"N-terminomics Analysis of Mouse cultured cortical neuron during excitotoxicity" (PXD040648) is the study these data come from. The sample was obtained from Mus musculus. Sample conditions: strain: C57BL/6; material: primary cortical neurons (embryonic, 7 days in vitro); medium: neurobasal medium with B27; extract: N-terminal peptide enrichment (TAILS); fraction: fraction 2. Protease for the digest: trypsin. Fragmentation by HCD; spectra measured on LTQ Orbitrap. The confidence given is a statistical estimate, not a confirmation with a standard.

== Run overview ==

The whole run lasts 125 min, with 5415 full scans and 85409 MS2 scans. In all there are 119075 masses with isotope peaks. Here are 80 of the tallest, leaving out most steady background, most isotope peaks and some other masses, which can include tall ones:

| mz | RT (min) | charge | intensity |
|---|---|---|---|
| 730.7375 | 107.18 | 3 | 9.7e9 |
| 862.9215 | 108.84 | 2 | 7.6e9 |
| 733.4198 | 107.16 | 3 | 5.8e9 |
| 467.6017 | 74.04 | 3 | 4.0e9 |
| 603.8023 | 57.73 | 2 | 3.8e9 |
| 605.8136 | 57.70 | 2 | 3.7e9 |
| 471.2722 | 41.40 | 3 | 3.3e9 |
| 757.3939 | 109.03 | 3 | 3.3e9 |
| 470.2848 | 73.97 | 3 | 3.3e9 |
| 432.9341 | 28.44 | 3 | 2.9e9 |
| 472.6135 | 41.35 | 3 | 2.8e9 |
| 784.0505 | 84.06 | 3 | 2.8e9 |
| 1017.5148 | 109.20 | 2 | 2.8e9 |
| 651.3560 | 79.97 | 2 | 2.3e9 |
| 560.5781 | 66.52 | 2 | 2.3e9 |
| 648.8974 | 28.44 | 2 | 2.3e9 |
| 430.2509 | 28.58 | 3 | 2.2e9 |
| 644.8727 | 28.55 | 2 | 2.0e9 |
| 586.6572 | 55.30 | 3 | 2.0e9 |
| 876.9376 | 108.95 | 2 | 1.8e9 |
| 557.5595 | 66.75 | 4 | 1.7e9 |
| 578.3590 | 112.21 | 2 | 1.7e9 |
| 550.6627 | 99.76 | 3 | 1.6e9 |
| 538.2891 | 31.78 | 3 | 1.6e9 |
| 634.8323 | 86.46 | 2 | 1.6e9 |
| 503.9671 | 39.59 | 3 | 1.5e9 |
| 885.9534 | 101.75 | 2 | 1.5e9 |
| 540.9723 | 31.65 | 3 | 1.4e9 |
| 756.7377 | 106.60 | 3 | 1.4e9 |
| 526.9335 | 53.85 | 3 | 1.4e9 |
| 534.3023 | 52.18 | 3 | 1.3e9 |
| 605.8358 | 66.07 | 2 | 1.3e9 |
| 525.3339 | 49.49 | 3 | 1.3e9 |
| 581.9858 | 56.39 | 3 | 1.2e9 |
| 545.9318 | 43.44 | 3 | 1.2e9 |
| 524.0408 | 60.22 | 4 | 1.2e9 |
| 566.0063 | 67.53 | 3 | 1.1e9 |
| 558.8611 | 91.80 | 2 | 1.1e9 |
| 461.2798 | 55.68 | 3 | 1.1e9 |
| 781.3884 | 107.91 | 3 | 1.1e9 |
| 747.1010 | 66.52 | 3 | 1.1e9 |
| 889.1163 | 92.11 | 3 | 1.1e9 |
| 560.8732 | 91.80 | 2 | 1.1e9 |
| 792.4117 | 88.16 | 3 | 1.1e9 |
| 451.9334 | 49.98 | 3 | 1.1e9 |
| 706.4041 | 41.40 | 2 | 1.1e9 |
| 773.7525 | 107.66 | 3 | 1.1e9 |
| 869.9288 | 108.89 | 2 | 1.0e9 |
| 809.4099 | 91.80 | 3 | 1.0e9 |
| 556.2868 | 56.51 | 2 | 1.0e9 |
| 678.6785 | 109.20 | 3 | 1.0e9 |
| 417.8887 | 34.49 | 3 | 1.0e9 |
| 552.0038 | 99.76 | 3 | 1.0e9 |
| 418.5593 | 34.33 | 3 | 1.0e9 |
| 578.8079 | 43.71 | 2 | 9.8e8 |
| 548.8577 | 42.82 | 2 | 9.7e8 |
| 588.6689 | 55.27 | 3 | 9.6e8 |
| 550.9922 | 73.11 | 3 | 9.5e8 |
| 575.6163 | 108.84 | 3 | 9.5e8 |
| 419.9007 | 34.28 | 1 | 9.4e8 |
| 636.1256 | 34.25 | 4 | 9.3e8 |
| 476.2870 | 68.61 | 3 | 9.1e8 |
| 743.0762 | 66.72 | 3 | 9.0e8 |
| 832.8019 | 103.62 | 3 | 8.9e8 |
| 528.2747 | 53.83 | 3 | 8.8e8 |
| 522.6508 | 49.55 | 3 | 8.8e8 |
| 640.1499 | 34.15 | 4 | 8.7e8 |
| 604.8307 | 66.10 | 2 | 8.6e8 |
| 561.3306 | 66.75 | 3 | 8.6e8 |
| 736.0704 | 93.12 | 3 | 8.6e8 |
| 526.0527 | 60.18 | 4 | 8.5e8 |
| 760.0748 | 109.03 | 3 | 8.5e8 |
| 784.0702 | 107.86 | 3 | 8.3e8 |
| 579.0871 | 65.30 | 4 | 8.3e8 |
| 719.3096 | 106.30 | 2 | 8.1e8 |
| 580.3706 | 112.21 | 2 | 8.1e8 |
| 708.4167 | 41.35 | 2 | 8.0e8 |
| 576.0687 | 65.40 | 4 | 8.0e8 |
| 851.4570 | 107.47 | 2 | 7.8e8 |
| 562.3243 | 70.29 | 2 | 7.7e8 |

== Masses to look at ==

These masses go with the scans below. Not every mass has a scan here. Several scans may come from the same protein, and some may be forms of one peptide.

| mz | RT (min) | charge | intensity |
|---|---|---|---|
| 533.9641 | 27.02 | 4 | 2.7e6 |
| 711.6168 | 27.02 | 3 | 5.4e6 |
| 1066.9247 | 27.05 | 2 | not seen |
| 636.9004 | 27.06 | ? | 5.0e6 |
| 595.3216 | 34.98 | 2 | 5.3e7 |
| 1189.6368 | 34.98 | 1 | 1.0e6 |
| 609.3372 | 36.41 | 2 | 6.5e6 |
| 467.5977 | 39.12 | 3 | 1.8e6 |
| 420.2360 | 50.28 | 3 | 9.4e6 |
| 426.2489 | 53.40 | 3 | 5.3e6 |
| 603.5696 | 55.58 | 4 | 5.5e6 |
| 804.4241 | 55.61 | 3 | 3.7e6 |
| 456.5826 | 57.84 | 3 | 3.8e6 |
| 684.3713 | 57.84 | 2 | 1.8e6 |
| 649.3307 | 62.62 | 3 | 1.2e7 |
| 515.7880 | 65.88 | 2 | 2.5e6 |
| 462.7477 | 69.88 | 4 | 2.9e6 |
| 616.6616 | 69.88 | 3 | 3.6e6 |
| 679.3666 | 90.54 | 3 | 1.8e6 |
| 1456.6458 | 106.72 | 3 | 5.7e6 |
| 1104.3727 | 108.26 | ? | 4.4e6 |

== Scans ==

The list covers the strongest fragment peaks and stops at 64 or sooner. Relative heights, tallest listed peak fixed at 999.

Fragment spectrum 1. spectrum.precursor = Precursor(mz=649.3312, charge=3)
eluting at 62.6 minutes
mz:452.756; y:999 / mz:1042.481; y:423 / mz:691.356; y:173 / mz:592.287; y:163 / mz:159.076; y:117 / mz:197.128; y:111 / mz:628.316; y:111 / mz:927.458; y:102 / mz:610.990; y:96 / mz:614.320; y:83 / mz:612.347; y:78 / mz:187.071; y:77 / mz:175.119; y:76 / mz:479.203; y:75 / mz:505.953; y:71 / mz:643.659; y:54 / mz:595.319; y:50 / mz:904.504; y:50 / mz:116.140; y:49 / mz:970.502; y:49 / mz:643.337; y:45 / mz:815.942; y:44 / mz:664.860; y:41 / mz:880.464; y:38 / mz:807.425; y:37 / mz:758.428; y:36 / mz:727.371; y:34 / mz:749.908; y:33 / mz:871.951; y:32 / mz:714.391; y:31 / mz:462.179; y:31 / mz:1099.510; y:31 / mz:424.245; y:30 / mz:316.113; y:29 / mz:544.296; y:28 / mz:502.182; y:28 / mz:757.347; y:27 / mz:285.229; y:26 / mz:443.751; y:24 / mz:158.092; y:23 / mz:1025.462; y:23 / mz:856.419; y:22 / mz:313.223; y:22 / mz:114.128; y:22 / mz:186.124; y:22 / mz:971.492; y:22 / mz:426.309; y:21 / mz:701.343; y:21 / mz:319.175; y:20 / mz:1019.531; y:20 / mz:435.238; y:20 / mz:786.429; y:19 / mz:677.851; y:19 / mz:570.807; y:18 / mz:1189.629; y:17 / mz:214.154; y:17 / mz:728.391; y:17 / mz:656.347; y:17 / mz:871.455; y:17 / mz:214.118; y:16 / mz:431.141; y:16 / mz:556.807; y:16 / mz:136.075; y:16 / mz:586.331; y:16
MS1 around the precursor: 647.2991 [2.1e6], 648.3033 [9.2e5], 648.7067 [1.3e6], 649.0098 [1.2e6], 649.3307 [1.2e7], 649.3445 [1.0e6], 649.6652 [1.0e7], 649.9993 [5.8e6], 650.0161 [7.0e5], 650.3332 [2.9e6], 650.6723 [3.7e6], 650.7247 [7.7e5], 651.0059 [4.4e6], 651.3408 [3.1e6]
Ion assignments: y1 at 175.119 | y3 at 319.175 | y4 at 479.203 | y5 at 592.287 | y6 at 691.356 | y7++ at 424.245 | y8 at 904.504 | y8++ at 452.756 | y9 at 1019.531 | y11 at 1189.629 | y11++ at 595.319 | y14++ at 758.428 | y15++ at 815.942 | y15+++ at 544.296 | y16++ at 880.464 | y17+++ at 610.990 | b2 at 187.071 | b3 at 316.113 | b4 at 431.141 | b5 at 502.182 | b7 at 757.347 | b9 at 927.458 | b10 at 1042.481 | b11 at 1099.510 | b12++ at 628.316 | b13++ at 677.851 | y1-NH3 at 158.092 | y4-NH3 at 462.179 | y8-H2O++ at 443.751 | y12-NH3++ at 664.860 | y13-NH3++ at 714.391 | y14-NH3++ at 749.908 | y15-NH3++ at 807.425 | y16-H2O++ at 871.455 | y16-NH3++ at 871.951 | b10-NH3 at 1025.462 | a2 at 159.076 | p-NH3+++ at 643.659 | internal GK[+28.0313] at 214.154 | internal GK[+28.0313]V at 313.223 | internal GK[+28.0313]VI at 426.309
Match: DAEDAVRGLDGK[+28.0313]VIC[+57.0215]GSR - 90%

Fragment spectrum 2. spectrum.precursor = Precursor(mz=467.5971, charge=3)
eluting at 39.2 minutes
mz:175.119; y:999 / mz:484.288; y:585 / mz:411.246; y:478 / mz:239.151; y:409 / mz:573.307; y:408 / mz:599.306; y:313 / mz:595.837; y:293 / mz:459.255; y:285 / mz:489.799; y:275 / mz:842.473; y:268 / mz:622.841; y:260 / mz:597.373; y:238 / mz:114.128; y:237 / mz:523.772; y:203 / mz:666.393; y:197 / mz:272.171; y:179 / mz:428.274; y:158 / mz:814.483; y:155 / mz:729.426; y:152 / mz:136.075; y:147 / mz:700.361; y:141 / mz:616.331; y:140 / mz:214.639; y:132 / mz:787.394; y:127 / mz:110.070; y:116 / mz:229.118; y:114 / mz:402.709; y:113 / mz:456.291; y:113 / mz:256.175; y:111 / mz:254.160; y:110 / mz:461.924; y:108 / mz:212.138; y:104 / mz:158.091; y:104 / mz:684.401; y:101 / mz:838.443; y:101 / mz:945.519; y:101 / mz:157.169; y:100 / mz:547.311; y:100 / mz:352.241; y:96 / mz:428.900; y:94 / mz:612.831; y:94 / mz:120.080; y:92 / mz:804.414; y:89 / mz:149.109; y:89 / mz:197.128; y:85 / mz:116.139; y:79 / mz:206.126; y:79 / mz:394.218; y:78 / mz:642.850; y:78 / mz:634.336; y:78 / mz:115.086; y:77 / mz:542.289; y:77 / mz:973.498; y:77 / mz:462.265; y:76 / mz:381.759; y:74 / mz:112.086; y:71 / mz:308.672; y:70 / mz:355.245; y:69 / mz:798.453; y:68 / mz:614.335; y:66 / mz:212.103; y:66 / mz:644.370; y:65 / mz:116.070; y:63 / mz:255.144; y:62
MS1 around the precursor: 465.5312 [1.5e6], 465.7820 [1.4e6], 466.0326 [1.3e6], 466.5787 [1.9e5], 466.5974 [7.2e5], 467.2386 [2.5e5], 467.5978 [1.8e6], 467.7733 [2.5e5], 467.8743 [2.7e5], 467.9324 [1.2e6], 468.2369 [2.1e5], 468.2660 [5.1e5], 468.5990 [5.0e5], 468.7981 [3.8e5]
Ion assignments: y1 at 175.119 | y3 at 428.274 | y3++ at 214.639 | y5 at 616.331 | y5++ at 308.672 | y7 at 804.414 | y7++ at 402.709 | y8++ at 459.255 | y9++ at 523.772 | y10++ at 573.307 | b2 at 256.175 | b3 at 355.245 | b4 at 484.288 | b5 at 597.373 | b6 at 684.401 | b8 at 842.473 | b9 at 973.498 | y1-NH3 at 158.091 | y3-NH3 at 411.246 | y3-NH3++ at 206.126 | y4-NH3 at 542.289 | y5-NH3 at 599.306 | y6-NH3 at 700.361 | y7-NH3 at 787.394 | y11-NH3++ at 642.850 | b2-NH3 at 239.151 | b2-NH3++ at 120.080 | b6-H2O at 666.393 | a4 at 456.291 | a9 at 945.519 | p-NH3+++ at 461.924 | internal VE at 229.118 | internal PR at 254.160 | immonium R-NH3 at 112.086
Match: VRVELSTGMPRR - 99%

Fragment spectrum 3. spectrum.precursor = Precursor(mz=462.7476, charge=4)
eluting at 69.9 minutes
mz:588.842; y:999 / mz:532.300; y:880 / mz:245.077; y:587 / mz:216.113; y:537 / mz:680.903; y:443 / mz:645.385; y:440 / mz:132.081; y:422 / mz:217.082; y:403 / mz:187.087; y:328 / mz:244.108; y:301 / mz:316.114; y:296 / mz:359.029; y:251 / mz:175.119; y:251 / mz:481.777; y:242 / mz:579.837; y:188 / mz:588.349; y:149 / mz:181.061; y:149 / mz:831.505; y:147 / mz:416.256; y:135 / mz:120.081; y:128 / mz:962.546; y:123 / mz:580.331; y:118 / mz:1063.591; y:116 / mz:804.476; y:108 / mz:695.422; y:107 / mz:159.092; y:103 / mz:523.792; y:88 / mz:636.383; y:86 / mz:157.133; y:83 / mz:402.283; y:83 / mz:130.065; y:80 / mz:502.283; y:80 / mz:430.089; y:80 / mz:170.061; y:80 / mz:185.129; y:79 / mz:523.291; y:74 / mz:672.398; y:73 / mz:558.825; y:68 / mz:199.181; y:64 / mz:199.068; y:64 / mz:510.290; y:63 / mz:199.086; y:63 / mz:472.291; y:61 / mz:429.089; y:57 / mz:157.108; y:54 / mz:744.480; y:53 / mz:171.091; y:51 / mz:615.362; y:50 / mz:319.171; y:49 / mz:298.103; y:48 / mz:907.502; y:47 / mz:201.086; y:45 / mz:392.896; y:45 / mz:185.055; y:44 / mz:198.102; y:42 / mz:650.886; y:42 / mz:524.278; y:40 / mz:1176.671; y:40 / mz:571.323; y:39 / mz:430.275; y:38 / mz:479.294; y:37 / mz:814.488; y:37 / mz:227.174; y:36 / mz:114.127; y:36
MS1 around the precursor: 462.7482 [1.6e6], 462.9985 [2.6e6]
Ion assignments: y1 at 175.119 | y3 at 402.283 | y5 at 588.349 | y6 at 744.480 | y7 at 831.505 | y7++ at 416.256 | y8 at 962.546 | y8++ at 481.777 | y9 at 1063.591 | y9++ at 532.300 | y10 at 1176.671 | y10++ at 588.842 | y10+++ at 392.896 | y11++ at 645.385 | y12++ at 680.903 | b2 at 244.108 | y1-H2O at 157.108 | y5-NH3 at 571.323 | y9-H2O++ at 523.291 | y9-NH3++ at 523.792 | y10-H2O++ at 579.837 | y10-NH3++ at 580.331 | y11-H2O++ at 636.383 | a2 at 216.113 | internal AL-CO at 157.133 | internal AL at 185.129 | internal LL-CO at 199.181 | internal EA at 201.086 | internal DE-CO at 217.082 | internal LL at 227.174 | internal DE at 245.077 | internal DEA-H2O at 298.103 | internal DEA at 316.114 | immonium W at 159.092
Match: GWDEALLTMSK[+28.0313]GEK[+28.0313]AR - 90%

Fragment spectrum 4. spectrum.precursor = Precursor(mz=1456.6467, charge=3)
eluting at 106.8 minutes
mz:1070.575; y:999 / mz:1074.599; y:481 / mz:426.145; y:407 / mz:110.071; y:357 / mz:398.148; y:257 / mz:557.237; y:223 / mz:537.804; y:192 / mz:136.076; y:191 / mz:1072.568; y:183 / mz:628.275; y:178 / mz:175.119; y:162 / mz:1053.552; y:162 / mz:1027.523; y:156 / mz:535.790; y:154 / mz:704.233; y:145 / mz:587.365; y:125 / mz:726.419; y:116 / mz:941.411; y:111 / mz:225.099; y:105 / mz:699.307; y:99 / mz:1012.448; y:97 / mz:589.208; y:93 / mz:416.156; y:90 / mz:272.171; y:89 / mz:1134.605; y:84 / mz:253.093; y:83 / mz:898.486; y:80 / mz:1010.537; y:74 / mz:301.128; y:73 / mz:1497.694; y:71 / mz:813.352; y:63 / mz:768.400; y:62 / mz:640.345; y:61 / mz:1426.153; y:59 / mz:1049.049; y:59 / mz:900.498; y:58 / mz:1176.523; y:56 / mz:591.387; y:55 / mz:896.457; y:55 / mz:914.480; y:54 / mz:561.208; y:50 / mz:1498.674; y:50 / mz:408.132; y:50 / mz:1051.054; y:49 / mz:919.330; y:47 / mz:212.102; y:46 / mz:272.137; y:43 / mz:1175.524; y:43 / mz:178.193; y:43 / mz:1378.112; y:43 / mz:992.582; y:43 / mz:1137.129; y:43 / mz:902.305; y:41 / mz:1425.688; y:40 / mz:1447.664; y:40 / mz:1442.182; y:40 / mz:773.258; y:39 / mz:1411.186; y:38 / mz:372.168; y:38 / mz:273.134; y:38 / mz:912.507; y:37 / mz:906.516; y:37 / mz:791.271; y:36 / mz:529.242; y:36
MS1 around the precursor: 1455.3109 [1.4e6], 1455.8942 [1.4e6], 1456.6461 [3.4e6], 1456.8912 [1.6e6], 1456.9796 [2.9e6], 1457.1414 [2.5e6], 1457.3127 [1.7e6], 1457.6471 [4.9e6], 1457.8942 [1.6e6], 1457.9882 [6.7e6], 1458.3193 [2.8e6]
Ion assignments: y1 at 175.119 | y4 at 587.365 | y8 at 1070.575 | y8++ at 535.790 | y16++ at 1049.049 | y8-NH3 at 1053.552 | internal DHY at 416.156 | internal PAWEK[+28.0313] at 640.345 | internal PAWEK[+28.0313]Q at 768.400 | immonium H at 110.071 | immonium Y at 136.076
Match: [+28.0313]-M[+15.9949]DHYDSQQTNDYMQPEEDWDRDLLLDPAWEK[+28.0313]QQR - 35%; or [+28.0313]-MDHYDSQQTNDYM[+15.9949]QPEEDWDRDLLLDPAWEK[+28.0313]QQR - 5%; or none of these - 60%

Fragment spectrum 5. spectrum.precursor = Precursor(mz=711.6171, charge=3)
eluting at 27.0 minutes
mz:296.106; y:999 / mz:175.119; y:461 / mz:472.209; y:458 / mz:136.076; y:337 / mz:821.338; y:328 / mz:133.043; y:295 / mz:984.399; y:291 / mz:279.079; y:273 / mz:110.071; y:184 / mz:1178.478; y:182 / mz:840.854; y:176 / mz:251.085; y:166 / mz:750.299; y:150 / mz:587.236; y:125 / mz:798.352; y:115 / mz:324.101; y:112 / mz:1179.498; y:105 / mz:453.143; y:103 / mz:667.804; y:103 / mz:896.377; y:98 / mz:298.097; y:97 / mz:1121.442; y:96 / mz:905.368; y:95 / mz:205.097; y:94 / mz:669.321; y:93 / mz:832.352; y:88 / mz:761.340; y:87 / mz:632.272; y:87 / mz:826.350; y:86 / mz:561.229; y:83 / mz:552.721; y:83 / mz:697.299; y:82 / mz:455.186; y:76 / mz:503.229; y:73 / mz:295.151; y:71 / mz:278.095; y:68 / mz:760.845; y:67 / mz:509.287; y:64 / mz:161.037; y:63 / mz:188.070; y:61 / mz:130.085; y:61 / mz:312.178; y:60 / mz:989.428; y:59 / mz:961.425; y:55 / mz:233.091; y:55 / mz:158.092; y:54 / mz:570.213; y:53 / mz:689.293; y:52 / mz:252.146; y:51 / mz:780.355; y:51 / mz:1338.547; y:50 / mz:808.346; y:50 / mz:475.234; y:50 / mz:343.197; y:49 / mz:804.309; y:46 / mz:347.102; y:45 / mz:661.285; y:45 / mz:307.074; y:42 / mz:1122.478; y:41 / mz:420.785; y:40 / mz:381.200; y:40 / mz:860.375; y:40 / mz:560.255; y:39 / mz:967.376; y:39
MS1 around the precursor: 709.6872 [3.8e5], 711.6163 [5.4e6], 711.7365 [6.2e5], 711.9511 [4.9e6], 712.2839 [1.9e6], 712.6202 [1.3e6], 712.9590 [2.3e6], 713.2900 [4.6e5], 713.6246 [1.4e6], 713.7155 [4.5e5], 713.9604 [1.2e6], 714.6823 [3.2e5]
Ion assignments: y1 at 175.119 | y2 at 312.178 | y3 at 472.209 | y4 at 587.236 | y5 at 750.299 | y6 at 821.338 | y7 at 984.399 | y8++ at 561.229 | y9 at 1178.478 | y10++ at 667.804 | y12++ at 760.845 | y13++ at 840.854 | y14++ at 905.368 | b2 at 324.101 | b3 at 453.143 | y1-NH3 at 158.092 | y2-NH3 at 295.151 | y3-NH3 at 455.186 | y4-NH3 at 570.213 | y6-NH3 at 804.309 | y7-NH3 at 967.376 | y8-NH3++ at 552.721 | y14-H2O++ at 896.377 | a1 at 133.043 | a2 at 296.106 | internal C[+57.0215]H at 298.097 | internal GEK[+28.0313] at 343.197 | internal EC[+57.0215]G at 347.102 | internal C[+57.0215]GEK[+28.0313] at 503.229 | immonium H at 110.071 | immonium Y at 136.076 | y12++ 13C at 761.340
Match: C[+57.0215]YEC[+57.0215]GEK[+28.0313]GHYAYDC[+57.0215]HR - 90%

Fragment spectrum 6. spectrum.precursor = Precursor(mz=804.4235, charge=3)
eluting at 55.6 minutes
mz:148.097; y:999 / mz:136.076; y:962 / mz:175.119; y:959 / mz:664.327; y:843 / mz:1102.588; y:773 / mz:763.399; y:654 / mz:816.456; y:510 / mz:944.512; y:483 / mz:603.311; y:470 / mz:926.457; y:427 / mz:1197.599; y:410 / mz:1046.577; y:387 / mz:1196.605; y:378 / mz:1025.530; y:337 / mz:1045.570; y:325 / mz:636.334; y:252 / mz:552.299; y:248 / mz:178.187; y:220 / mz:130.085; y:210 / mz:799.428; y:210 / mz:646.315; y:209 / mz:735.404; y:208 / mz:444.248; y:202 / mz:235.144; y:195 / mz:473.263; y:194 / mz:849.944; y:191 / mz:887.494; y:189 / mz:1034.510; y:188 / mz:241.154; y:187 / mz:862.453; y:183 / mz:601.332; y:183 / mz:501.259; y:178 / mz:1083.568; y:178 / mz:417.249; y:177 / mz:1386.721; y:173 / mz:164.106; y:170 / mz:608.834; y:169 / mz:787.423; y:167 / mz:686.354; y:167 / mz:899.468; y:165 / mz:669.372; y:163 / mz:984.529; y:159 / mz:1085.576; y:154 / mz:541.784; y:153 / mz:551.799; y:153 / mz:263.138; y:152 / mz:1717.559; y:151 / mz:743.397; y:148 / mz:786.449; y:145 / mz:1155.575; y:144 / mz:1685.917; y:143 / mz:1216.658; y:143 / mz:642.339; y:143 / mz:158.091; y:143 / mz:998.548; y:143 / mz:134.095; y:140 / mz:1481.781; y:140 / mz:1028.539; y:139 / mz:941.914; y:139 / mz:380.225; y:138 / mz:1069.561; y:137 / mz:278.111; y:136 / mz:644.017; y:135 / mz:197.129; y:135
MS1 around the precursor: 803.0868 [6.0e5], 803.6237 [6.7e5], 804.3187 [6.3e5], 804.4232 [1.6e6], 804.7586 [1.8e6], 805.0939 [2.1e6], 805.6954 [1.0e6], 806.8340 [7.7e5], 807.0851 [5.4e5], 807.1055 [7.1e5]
Ion assignments: y1 at 175.119 | y3 at 417.249 | y5 at 603.311 | y6++ at 380.225 | y7 at 816.456 | y8 at 887.494 | y8++ at 444.248 | y9 at 944.512 | y10 at 1045.570 | y11 at 1102.588 | y11++ at 551.799 | y14 at 1386.721 | y15++ at 743.397 | b3 at 278.111 | b6 at 664.327 | b7 at 763.399 | b8 at 926.457 | b9 at 1025.530 | b10++ at 541.784 | b11 at 1196.605 | y1-NH3 at 158.091 | y7-NH3 at 799.428 | y10-NH3 at 1028.539 | y11-NH3 at 1085.576 | b6-H2O at 646.315 | a6 at 636.334 | a7 at 735.404 | internal VY-CO at 235.144 | internal VY at 263.138 | immonium Y at 136.076 | y10 13C at 1046.577 | b11 13C at 1197.599
Match: YGGETK[+28.0313]VYVGNLGTGAGK[+28.0313]GELER - 85%; or none of these - 15%

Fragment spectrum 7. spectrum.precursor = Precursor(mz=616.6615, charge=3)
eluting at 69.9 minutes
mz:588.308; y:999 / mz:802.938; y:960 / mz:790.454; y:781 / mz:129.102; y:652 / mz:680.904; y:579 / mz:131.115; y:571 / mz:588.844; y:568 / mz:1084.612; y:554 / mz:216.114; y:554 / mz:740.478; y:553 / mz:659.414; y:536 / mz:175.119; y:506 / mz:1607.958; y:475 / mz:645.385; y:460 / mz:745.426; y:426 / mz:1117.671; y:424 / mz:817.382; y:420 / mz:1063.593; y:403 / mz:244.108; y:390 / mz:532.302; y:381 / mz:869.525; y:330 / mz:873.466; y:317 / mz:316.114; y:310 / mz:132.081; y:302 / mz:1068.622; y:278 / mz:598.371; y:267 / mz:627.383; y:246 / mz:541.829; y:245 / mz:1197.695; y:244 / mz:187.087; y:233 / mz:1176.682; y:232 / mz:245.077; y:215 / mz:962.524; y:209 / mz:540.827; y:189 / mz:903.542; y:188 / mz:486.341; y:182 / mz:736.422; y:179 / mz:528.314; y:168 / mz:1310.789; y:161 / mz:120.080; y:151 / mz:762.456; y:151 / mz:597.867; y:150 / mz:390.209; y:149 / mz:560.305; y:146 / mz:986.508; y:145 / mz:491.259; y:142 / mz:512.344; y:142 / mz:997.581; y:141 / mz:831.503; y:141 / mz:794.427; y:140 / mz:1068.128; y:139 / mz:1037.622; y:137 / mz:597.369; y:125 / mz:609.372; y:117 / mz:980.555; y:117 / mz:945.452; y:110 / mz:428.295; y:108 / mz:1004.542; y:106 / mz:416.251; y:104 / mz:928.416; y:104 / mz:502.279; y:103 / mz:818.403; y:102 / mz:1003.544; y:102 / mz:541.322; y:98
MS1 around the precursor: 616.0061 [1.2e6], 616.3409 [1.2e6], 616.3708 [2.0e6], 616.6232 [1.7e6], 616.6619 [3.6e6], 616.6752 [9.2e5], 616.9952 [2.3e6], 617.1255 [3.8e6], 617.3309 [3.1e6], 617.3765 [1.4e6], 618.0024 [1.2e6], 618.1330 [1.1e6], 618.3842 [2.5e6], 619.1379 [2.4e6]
The same neutral mass as scan 3, in a different charge state and at about the same time. Shared peaks include scan 3's y1, y7, y9, y9++, y10, y10++, y11++ and y12++.
Ion assignments: y1 at 175.119 | y7 at 831.503 | y9 at 1063.593 | y9++ at 532.302 | y10 at 1176.682 | y10++ at 588.844 | y11++ at 645.385 | y12++ at 680.904 | y13++ at 745.426 | y14++ at 802.938 | b2 at 244.108 | y13-H2O++ at 736.422 | y14-NH3++ at 794.427 | a2 at 216.114 | internal DEA at 316.114
Match: GWDEALLTMSK[+28.0313]GEK[+28.0313]AR - 80%; or none of these - 20%

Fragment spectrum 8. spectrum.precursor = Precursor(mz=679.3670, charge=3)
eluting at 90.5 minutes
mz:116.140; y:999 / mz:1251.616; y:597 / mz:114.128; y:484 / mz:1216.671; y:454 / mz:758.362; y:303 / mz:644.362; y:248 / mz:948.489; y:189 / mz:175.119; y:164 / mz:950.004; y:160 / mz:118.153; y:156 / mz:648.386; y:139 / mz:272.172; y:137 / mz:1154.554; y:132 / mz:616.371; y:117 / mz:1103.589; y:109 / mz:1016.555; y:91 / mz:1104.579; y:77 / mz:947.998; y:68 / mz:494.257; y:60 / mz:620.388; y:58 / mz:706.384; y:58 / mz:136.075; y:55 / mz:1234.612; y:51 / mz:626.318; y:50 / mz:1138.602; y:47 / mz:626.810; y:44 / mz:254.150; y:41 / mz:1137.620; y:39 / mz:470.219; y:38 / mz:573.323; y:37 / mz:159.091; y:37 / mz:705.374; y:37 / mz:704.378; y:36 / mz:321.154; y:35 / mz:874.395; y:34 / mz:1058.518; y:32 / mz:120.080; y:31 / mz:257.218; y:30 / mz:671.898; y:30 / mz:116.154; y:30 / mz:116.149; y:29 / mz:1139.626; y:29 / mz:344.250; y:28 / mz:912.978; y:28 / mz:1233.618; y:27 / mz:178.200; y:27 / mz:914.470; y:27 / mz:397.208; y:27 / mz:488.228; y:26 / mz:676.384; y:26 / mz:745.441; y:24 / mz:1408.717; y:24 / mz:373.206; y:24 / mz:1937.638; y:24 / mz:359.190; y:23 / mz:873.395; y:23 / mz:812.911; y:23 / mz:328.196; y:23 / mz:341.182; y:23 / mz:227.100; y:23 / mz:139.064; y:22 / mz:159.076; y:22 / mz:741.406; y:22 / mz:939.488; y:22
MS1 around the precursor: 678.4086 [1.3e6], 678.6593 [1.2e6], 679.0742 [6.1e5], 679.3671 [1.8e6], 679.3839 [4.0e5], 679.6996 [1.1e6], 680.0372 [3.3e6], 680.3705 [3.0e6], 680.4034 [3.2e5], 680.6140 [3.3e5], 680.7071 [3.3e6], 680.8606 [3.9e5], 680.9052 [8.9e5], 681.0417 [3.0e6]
Ion assignments: y1 at 175.119 | y5 at 758.362 | y6 at 873.395 | y9 at 1154.554 | y10 at 1251.616 | y10++ at 626.318 | y11++ at 704.378 | y16++ at 947.998 | y2-NH3 at 321.154 | y10-H2O at 1233.618 | y10-NH3 at 1234.612 | y16-NH3++ at 939.488 | a1 at 114.128 | internal PAID at 397.208 | immonium Y at 136.075 | immonium W at 159.091
Match: [+28.0313]-LASLSEK[+28.0313]PPAIDWAYYR - 40%; or none of these - 60%

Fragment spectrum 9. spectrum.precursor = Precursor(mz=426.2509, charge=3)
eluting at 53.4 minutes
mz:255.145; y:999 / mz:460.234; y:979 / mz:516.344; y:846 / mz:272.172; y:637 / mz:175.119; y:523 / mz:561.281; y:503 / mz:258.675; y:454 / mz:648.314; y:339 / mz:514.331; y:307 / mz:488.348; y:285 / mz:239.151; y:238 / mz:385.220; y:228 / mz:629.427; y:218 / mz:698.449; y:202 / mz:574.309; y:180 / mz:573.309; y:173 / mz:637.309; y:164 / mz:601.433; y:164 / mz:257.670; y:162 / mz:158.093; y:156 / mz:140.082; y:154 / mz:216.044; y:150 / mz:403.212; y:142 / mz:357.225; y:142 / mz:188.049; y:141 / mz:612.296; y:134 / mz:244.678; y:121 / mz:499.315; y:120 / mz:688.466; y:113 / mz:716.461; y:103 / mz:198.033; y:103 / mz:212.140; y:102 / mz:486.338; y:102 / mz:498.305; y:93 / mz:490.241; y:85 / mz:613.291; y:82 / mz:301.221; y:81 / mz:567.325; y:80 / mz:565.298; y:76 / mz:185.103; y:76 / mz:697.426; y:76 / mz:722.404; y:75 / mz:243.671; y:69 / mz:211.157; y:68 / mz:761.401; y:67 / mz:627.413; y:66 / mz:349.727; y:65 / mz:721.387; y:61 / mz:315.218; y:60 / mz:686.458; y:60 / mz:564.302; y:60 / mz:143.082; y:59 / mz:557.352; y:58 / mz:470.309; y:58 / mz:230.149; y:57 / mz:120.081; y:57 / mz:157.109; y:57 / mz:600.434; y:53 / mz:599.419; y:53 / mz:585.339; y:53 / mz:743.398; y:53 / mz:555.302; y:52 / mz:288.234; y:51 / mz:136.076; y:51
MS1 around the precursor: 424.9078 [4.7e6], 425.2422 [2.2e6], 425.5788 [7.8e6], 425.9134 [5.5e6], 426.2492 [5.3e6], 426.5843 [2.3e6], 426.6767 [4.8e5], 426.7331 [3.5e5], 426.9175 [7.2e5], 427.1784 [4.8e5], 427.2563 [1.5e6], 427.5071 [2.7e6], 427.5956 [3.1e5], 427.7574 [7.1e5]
Ion assignments: y1 at 175.119 | y2 at 272.172 | y3 at 403.212 | y4 at 460.234 | y5 at 561.281 | y6 at 648.314 | y7 at 761.401 | y10++ at 573.309 | b2 at 288.234 | b4 at 516.344 | b4++ at 258.675 | b5 at 629.427 | b5++ at 315.218 | b6 at 716.461 | y1-H2O at 157.109 | y1-NH3 at 158.093 | y2-NH3 at 255.145 | y10-H2O++ at 564.302 | b4-NH3 at 499.315 | b6-H2O at 698.449 | b6-H2O++ at 349.727 | a4 at 488.348 | a5 at 601.433 | a6 at 688.466 | internal RVE at 385.220 | internal RVEL at 498.305
Match: [+32.0564]-VRVELSTGMPR - 90%

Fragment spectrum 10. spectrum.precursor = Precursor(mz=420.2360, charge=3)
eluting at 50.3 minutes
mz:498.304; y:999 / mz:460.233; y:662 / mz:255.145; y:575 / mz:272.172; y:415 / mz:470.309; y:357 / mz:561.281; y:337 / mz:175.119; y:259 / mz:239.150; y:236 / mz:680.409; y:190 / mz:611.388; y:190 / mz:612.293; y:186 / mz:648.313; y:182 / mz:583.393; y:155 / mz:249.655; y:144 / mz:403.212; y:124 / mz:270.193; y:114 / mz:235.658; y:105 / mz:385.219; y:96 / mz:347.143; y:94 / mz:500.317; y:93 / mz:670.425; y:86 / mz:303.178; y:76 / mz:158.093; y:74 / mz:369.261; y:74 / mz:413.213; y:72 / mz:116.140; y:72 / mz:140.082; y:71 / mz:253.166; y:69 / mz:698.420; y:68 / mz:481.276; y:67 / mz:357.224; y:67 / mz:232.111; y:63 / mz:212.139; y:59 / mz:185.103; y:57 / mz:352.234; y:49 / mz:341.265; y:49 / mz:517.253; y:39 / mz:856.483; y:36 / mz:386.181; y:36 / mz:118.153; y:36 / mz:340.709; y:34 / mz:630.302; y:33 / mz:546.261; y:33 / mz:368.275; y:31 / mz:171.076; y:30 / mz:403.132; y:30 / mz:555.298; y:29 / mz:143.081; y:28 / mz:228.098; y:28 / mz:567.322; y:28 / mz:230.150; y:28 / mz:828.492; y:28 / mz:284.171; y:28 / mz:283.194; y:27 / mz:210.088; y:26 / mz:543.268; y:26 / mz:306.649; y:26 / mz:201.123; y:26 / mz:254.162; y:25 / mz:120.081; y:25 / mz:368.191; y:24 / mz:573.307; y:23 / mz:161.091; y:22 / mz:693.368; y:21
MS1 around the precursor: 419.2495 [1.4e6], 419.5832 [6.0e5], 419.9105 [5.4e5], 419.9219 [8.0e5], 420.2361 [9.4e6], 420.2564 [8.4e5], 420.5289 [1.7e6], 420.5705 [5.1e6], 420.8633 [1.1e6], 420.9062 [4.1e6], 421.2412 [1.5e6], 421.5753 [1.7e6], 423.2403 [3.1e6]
Relative to scan 9, the neutral mass is about 18.04 Da lighter. The peaks in common include that scan's y1, y2, y3, y4, y5 and y6. Shifted by that mass, divided by the ion's charge: scan 9's b2 to 270.193, b4 to 498.304, b4++ to 249.655, b5 to 611.388, b6 to 698.420.
Ion assignments: y1 at 175.119 | y2 at 272.172 | y3 at 403.212 | y4 at 460.233 | y5 at 561.281 | y6 at 648.313 | b2 at 270.193 | b3 at 369.261 | b4 at 498.304 | b4++ at 249.655 | b5 at 611.388 | b6 at 698.420 | b8 at 856.483 | y1-NH3 at 158.093 | y2-H2O at 254.162 | y2-NH3 at 255.145 | y3-NH3 at 386.181 | y5-H2O at 543.268 | y6-H2O at 630.302 | b2-NH3 at 253.166 | b3-NH3 at 352.234 | b4-NH3 at 481.276 | b6-H2O at 680.409 | b6-H2O++ at 340.709 | a3 at 341.265 | a4 at 470.309 | a5 at 583.393 | a6 at 670.425 | a8 at 828.492 | internal LS at 201.123
Match: VR[+14.0157]VELSTGMPR - 80%; or none of these - 20%

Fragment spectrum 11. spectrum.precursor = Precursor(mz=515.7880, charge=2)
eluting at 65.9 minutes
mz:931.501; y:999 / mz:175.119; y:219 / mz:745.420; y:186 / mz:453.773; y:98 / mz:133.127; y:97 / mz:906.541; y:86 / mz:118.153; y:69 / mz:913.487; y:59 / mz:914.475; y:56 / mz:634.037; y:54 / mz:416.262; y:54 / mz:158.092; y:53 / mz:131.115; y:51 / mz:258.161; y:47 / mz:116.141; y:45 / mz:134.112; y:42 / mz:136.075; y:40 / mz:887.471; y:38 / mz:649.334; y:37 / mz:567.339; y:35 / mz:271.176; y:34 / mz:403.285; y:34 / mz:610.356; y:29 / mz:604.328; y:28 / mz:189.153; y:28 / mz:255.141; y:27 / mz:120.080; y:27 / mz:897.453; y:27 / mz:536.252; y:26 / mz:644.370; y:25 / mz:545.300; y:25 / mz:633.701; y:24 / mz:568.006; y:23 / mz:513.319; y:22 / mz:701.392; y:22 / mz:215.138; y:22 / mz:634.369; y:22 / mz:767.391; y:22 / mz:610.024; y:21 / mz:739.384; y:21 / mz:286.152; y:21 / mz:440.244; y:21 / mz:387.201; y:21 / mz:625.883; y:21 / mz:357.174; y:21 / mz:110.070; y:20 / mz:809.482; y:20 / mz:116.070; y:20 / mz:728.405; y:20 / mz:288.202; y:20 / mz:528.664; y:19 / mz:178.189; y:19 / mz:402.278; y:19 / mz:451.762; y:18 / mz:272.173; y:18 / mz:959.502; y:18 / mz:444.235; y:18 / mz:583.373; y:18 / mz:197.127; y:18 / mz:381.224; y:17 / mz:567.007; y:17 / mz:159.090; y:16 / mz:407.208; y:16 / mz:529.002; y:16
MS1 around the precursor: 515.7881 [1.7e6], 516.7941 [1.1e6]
Ion assignments: y1 at 175.119 | y2 at 288.202 | y3 at 416.262 | y4 at 545.300 | y5 at 644.370 | y6 at 745.420 | y7 at 931.501 | b2 at 286.152 | b3 at 387.201 | y1-NH3 at 158.092 | y2-NH3 at 271.176 | y6-NH3 at 728.405 | y7-H2O at 913.487 | y7-NH3 at 914.475 | a2 at 258.161 | internal VEQ at 357.174 | immonium W at 159.090
Match: [+28.0313]-AWTVEQLR - 90%

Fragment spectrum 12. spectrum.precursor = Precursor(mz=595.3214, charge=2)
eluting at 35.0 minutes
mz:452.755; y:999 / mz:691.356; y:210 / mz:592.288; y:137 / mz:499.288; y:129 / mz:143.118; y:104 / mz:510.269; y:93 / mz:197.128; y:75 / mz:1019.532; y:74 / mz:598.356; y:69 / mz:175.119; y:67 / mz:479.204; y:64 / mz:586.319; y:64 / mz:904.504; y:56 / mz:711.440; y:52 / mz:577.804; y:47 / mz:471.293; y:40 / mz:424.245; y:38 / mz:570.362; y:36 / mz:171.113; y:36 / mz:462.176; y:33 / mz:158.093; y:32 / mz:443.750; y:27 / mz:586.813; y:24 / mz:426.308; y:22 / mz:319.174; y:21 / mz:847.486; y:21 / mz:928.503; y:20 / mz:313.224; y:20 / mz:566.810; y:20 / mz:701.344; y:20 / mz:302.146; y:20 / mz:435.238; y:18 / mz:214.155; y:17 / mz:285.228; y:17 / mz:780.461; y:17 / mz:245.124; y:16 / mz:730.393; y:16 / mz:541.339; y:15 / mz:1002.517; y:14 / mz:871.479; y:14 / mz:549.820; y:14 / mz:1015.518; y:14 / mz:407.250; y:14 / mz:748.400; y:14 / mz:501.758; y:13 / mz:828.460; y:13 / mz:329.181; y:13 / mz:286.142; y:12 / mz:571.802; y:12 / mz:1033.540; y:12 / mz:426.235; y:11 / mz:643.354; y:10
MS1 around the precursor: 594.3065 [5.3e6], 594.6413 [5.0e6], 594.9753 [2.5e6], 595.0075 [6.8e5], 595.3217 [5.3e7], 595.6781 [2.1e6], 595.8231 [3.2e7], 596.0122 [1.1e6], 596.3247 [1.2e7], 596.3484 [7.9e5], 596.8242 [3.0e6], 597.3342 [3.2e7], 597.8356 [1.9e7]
Against scan 1, the neutral mass is about 756.34 Da lighter. The peaks in common include that scan's y3, y4, y5, y6, y7++, y8, y8++ and y9. Shifted by that mass: scan 1's b9 to 171.113 (b2 here), b10 to 286.142 (b3 here).
Ion assignments: y1 at 175.119 | y3 at 319.174 | y4 at 479.204 | y5 at 592.288 | y6 at 691.356 | y7 at 847.486 | y7++ at 424.245 | y8 at 904.504 | y8++ at 452.755 | y9 at 1019.532 | y9++ at 510.269 | y10++ at 566.810 | b2 at 171.113 | b3 at 286.142 | b5 at 499.288 | b6 at 598.356 | b7 at 711.440 | b8 at 871.479 | b10 at 1015.518 | y1-NH3 at 158.093 | y2-NH3 at 245.124 | y3-NH3 at 302.146 | y4-NH3 at 462.176 | y8-H2O++ at 443.750 | y9-NH3++ at 501.758 | a2 at 143.118 | a5 at 471.293 | a6 at 570.362 | p-H2O++ at 586.319 | p-NH3++ at 586.813 | internal GK[+28.0313] at 214.155 | internal GK[+28.0313]V at 313.224 | internal DGK[+28.0313] at 329.181 | internal GK[+28.0313]VI at 426.308
Match: GLDGK[+28.0313]VIC[+57.0215]GSR - 90%

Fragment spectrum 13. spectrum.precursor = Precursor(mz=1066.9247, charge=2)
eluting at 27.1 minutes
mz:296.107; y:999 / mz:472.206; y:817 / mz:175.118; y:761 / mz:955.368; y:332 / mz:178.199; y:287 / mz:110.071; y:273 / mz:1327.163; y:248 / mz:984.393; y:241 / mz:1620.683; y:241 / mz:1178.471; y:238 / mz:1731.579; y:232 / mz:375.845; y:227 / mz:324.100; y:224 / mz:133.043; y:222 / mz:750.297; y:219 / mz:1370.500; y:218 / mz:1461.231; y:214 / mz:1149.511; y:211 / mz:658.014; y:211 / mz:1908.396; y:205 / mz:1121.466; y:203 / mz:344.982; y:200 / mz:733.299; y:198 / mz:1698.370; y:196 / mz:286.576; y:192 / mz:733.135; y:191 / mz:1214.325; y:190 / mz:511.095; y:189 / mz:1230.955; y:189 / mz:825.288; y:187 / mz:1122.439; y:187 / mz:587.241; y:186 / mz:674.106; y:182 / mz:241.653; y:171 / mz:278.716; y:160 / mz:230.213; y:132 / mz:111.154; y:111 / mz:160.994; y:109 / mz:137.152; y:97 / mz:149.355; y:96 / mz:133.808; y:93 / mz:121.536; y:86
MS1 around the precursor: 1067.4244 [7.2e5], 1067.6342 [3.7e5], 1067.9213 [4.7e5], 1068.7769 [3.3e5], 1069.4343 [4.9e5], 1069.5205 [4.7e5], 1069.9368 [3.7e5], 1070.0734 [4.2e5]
Ion assignments: y1 at 175.118 | y3 at 472.206 | y4 at 587.241 | y5 at 750.297 | y7 at 984.393 | y8 at 1121.466 | y9 at 1178.471 | b2 at 324.100 | b7 at 955.368 | a1 at 133.043 | a2 at 296.107 | immonium H at 110.071
Match: C[+57.0215]YEC[+57.0215]GE[+14.0157]K[+14.0157]GHYAYDC[+57.0215]HR - 40%; or C[+57.0215]YE[+14.0157]C[+57.0215]GEK[+14.0157]GHYAYDC[+57.0215]HR - 35%; or C[+57.0215]YE[+14.0157]C[+57.0215]GE[+14.0157]KGHYAYDC[+57.0215]HR - 15%

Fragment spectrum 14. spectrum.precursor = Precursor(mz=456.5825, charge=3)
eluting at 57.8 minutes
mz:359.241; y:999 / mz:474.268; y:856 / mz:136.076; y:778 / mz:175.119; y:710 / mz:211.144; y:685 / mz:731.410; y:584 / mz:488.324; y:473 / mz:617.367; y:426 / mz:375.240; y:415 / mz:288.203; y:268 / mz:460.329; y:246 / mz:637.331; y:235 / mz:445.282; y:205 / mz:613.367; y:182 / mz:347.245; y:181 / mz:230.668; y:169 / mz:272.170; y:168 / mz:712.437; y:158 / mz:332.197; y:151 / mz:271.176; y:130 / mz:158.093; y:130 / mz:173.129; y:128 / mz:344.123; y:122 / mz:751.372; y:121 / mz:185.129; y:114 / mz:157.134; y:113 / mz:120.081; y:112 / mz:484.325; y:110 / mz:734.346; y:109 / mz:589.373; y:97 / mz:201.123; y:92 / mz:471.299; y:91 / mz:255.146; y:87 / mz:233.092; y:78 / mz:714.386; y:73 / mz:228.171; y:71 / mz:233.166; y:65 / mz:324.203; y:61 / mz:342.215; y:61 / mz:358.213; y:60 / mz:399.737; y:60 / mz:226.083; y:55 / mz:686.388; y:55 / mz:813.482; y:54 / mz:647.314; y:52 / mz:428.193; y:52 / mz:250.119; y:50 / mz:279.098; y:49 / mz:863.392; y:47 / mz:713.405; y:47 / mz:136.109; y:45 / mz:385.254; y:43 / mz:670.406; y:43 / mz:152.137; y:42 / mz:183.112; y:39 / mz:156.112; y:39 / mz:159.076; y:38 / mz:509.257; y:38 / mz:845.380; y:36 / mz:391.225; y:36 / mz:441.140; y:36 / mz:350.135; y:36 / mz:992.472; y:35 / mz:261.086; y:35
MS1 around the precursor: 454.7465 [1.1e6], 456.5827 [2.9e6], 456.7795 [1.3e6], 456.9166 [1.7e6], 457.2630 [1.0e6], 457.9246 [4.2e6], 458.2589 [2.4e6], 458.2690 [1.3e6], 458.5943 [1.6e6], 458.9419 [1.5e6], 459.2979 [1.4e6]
Ion assignments: y1 at 175.119 | y2 at 288.203 | y3 at 359.241 | y4 at 474.268 | y5 at 637.331 | y6 at 751.372 | b2 at 228.171 | b3 at 375.240 | b4 at 488.324 | b5 at 617.367 | b6 at 731.410 | y1-NH3 at 158.093 | y2-NH3 at 271.176 | y3-NH3 at 342.215 | y6-NH3 at 734.346 | y7-NH3 at 863.392 | b2-NH3 at 211.144 | b3-NH3 at 358.213 | b4-NH3 at 471.299 | b6-H2O at 713.405 | b6-NH3 at 714.386 | b8-NH3 at 992.472 | a3 at 347.245 | a4 at 460.329 | a5 at 589.373 | internal AI-CO at 157.134 | internal AI at 185.129 | internal YD at 279.098 | internal YDA at 350.135 | immonium F at 120.081 | immonium Y at 136.076
Match: AK[+28.0313]FLENYDAIR - 85%; or none of these - 15%

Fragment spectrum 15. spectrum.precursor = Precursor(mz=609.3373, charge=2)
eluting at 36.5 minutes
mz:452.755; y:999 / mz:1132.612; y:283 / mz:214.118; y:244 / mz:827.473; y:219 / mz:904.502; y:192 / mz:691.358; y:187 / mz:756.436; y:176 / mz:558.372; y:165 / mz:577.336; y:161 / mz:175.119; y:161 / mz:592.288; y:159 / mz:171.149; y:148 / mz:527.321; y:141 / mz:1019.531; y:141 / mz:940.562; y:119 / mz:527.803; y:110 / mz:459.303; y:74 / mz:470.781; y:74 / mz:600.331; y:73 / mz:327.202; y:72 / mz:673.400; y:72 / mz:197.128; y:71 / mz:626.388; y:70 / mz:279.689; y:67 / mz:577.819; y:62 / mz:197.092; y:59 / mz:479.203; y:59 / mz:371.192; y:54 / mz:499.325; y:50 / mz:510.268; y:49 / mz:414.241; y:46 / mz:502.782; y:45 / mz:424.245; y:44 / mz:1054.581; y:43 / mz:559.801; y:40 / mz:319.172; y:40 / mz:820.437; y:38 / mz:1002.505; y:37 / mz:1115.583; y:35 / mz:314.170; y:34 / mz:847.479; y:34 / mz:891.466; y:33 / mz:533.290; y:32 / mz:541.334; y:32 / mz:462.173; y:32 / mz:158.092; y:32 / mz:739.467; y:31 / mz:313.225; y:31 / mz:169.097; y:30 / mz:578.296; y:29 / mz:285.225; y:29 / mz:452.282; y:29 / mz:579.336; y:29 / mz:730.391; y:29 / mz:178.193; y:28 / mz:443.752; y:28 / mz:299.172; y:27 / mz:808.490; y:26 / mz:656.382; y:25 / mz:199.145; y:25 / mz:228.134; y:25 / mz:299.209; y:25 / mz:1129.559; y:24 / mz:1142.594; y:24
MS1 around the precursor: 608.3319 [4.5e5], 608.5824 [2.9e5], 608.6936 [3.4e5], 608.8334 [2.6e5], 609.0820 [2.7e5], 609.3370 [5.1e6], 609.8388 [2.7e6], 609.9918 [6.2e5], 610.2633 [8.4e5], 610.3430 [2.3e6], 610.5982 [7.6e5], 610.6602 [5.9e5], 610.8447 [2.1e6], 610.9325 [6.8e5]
Compared with scan 12, the neutral mass is about 28.03 Da heavier. The peaks in common include that scan's y5, y6, y7, y7++, y8, y8++, y9 and y9++. Shifted by that mass: that scan's b2 to 199.145, b3 to 314.170, b5 to 527.321, b6 to 626.388, b7 to 739.467.
Ion assignments: y1 at 175.119 | y3 at 319.172 | y4 at 479.203 | y5 at 592.288 | y6 at 691.358 | y7 at 847.479 | y7++ at 424.245 | y8 at 904.502 | y8++ at 452.755 | y9 at 1019.531 | y9++ at 510.268 | y10 at 1132.612 | b2 at 199.145 | b3 at 314.170 | b4 at 371.192 | b5 at 527.321 | b6 at 626.388 | b7 at 739.467 | y1-NH3 at 158.092 | y4-NH3 at 462.173 | y8-H2O++ at 443.752 | y9-NH3 at 1002.505 | y10-NH3 at 1115.583 | a2 at 171.149 | a5 at 499.325 | p-H2O++ at 600.331 | internal GK[+28.0313]V at 313.225
Match: [+28.0313]-GLDGK[+28.0313]VIC[+57.0215]GSR - 90%

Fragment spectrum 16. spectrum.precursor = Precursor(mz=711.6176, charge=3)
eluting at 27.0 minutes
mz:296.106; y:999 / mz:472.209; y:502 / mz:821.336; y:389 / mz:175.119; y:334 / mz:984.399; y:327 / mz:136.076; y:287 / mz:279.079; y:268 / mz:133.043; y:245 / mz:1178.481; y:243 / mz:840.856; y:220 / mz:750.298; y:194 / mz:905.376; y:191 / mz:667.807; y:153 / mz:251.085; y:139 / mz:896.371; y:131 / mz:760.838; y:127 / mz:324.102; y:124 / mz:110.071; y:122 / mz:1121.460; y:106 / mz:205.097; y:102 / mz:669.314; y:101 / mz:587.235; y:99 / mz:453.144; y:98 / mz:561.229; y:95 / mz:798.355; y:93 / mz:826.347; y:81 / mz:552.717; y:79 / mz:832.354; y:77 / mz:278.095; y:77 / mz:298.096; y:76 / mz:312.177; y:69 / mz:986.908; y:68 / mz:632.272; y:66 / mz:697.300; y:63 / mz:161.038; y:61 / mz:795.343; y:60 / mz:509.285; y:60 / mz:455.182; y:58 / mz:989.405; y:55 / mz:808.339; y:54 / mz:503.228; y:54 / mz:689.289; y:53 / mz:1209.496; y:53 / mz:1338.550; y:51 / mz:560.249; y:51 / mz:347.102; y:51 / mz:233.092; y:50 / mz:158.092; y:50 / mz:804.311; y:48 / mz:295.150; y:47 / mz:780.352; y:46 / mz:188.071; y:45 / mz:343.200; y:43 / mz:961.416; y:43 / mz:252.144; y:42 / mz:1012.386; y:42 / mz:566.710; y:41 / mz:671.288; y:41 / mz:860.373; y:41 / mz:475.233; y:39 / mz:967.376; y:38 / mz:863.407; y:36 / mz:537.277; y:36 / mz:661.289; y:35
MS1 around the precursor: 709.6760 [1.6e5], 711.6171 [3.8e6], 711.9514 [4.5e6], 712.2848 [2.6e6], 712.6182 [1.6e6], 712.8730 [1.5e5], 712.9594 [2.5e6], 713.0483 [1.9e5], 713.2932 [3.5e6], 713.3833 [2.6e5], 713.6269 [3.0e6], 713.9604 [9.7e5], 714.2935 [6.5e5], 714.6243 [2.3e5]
The same precursor as scan 5 and at about the same time. Shared peaks include that scan's y6, y7, y8++, y9, y10++, y12++, y13++ and y14++.
Ion assignments: y1 at 175.119 | y2 at 312.177 | y3 at 472.209 | y4 at 587.235 | y5 at 750.298 | y6 at 821.336 | y7 at 984.399 | y8 at 1121.460 | y8++ at 561.229 | y9 at 1178.481 | y10++ at 667.807 | y12++ at 760.838 | y13++ at 840.856 | y14++ at 905.376 | y15++ at 986.908 | b2 at 324.102 | b3 at 453.144 | b8 at 1012.386 | y1-NH3 at 158.092 | y2-NH3 at 295.150 | y3-NH3 at 455.182 | y6-NH3 at 804.311 | y7-NH3 at 967.376 | y8-NH3++ at 552.717 | y14-H2O++ at 896.371 | b9-NH3++ at 566.710 | a1 at 133.043 | a2 at 296.106 | internal C[+57.0215]H at 298.096 | internal GEK[+28.0313] at 343.200 | internal EC[+57.0215]G at 347.102 | internal C[+57.0215]GEK[+28.0313] at 503.228 | immonium H at 110.071 | immonium Y at 136.076
Match: C[+57.0215]YEC[+57.0215]GEK[+28.0313]GHYAYDC[+57.0215]HR - 90%

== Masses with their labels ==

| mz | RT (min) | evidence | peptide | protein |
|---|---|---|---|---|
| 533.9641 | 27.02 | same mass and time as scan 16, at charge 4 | C[+57.0215]YEC[+57.0215]GEK[+28.0313]GHYAYDC[+57.0215]HR | Srsf7 |
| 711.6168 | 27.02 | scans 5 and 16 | C[+57.0215]YEC[+57.0215]GEK[+28.0313]GHYAYDC[+57.0215]HR | Srsf7 |
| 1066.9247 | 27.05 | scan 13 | C[+57.0215]YEC[+57.0215]GE[+14.0157]K[+14.0157]GHYAYDC[+57.0215]HR (site uncertain) | Srsf7 |
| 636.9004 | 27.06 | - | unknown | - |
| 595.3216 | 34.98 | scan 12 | GLDGK[+28.0313]VIC[+57.0215]GSR | Srsf7 |
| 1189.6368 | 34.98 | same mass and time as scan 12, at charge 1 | GLDGK[+28.0313]VIC[+57.0215]GSR | Srsf7 |
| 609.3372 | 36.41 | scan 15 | [+28.0313]-GLDGK[+28.0313]VIC[+57.0215]GSR | Srsf7 |
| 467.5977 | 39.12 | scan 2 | VRVELSTGMPRR | Srsf7 |
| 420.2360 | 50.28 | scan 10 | VR[+14.0157]VELSTGMPR (uncertain) | Srsf7, if the peptide is right |
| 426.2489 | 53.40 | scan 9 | [+32.0564]-VRVELSTGMPR | Srsf7 |
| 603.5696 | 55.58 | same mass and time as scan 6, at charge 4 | YGGETK[+28.0313]VYVGNLGTGAGK[+28.0313]GELER | a variant or close relative of Srsf7 |
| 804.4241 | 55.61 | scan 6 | YGGETK[+28.0313]VYVGNLGTGAGK[+28.0313]GELER | a variant or close relative of Srsf7 |
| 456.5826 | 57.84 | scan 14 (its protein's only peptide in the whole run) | AK[+28.0313]FLENYDAIR | Uchl3 (rests on one peptide) |
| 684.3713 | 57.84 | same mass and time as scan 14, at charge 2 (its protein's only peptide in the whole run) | AK[+28.0313]FLENYDAIR | Uchl3 (rests on one peptide) |
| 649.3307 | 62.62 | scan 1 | DAEDAVRGLDGK[+28.0313]VIC[+57.0215]GSR | Srsf7 |
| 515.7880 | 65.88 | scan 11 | [+28.0313]-AWTVEQLR | Fkbp3 |
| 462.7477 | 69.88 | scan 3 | GWDEALLTMSK[+28.0313]GEK[+28.0313]AR | Fkbp3 |
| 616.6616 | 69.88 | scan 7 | GWDEALLTMSK[+28.0313]GEK[+28.0313]AR (uncertain) | Fkbp3, if the peptide is right |
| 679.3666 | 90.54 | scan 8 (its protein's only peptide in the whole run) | [+28.0313]-LASLSEK[+28.0313]PPAIDWAYYR (only a guess) | Atp5pd, if the peptide is right (rests on one peptide) |
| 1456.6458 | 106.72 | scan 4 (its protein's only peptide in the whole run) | [+28.0313]-M[+15.9949]DHYDSQQTNDYMQPEEDWDRDLLLDPAWEK[+28.0313]QQR (only a guess) | Actn1, if the peptide is right (rests on one peptide) |
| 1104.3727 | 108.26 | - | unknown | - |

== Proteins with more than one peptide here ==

- Scans 1, 2, 5, 6, 9, 12, 13, 15 and 16: 6 peptides of Serine/arginine-rich splicing factor 7 (Srsf7, Q8BL97) or of its close relatives. Scan 10 may belong here too.
- Scans 3 and 11: 2 peptides of Peptidyl-prolyl cis-trans isomerase FKBP3 (Fkbp3, Q62446). These scans cover residues 9-16 and 174-189 of its 224 residues. Scan 7 may belong here too.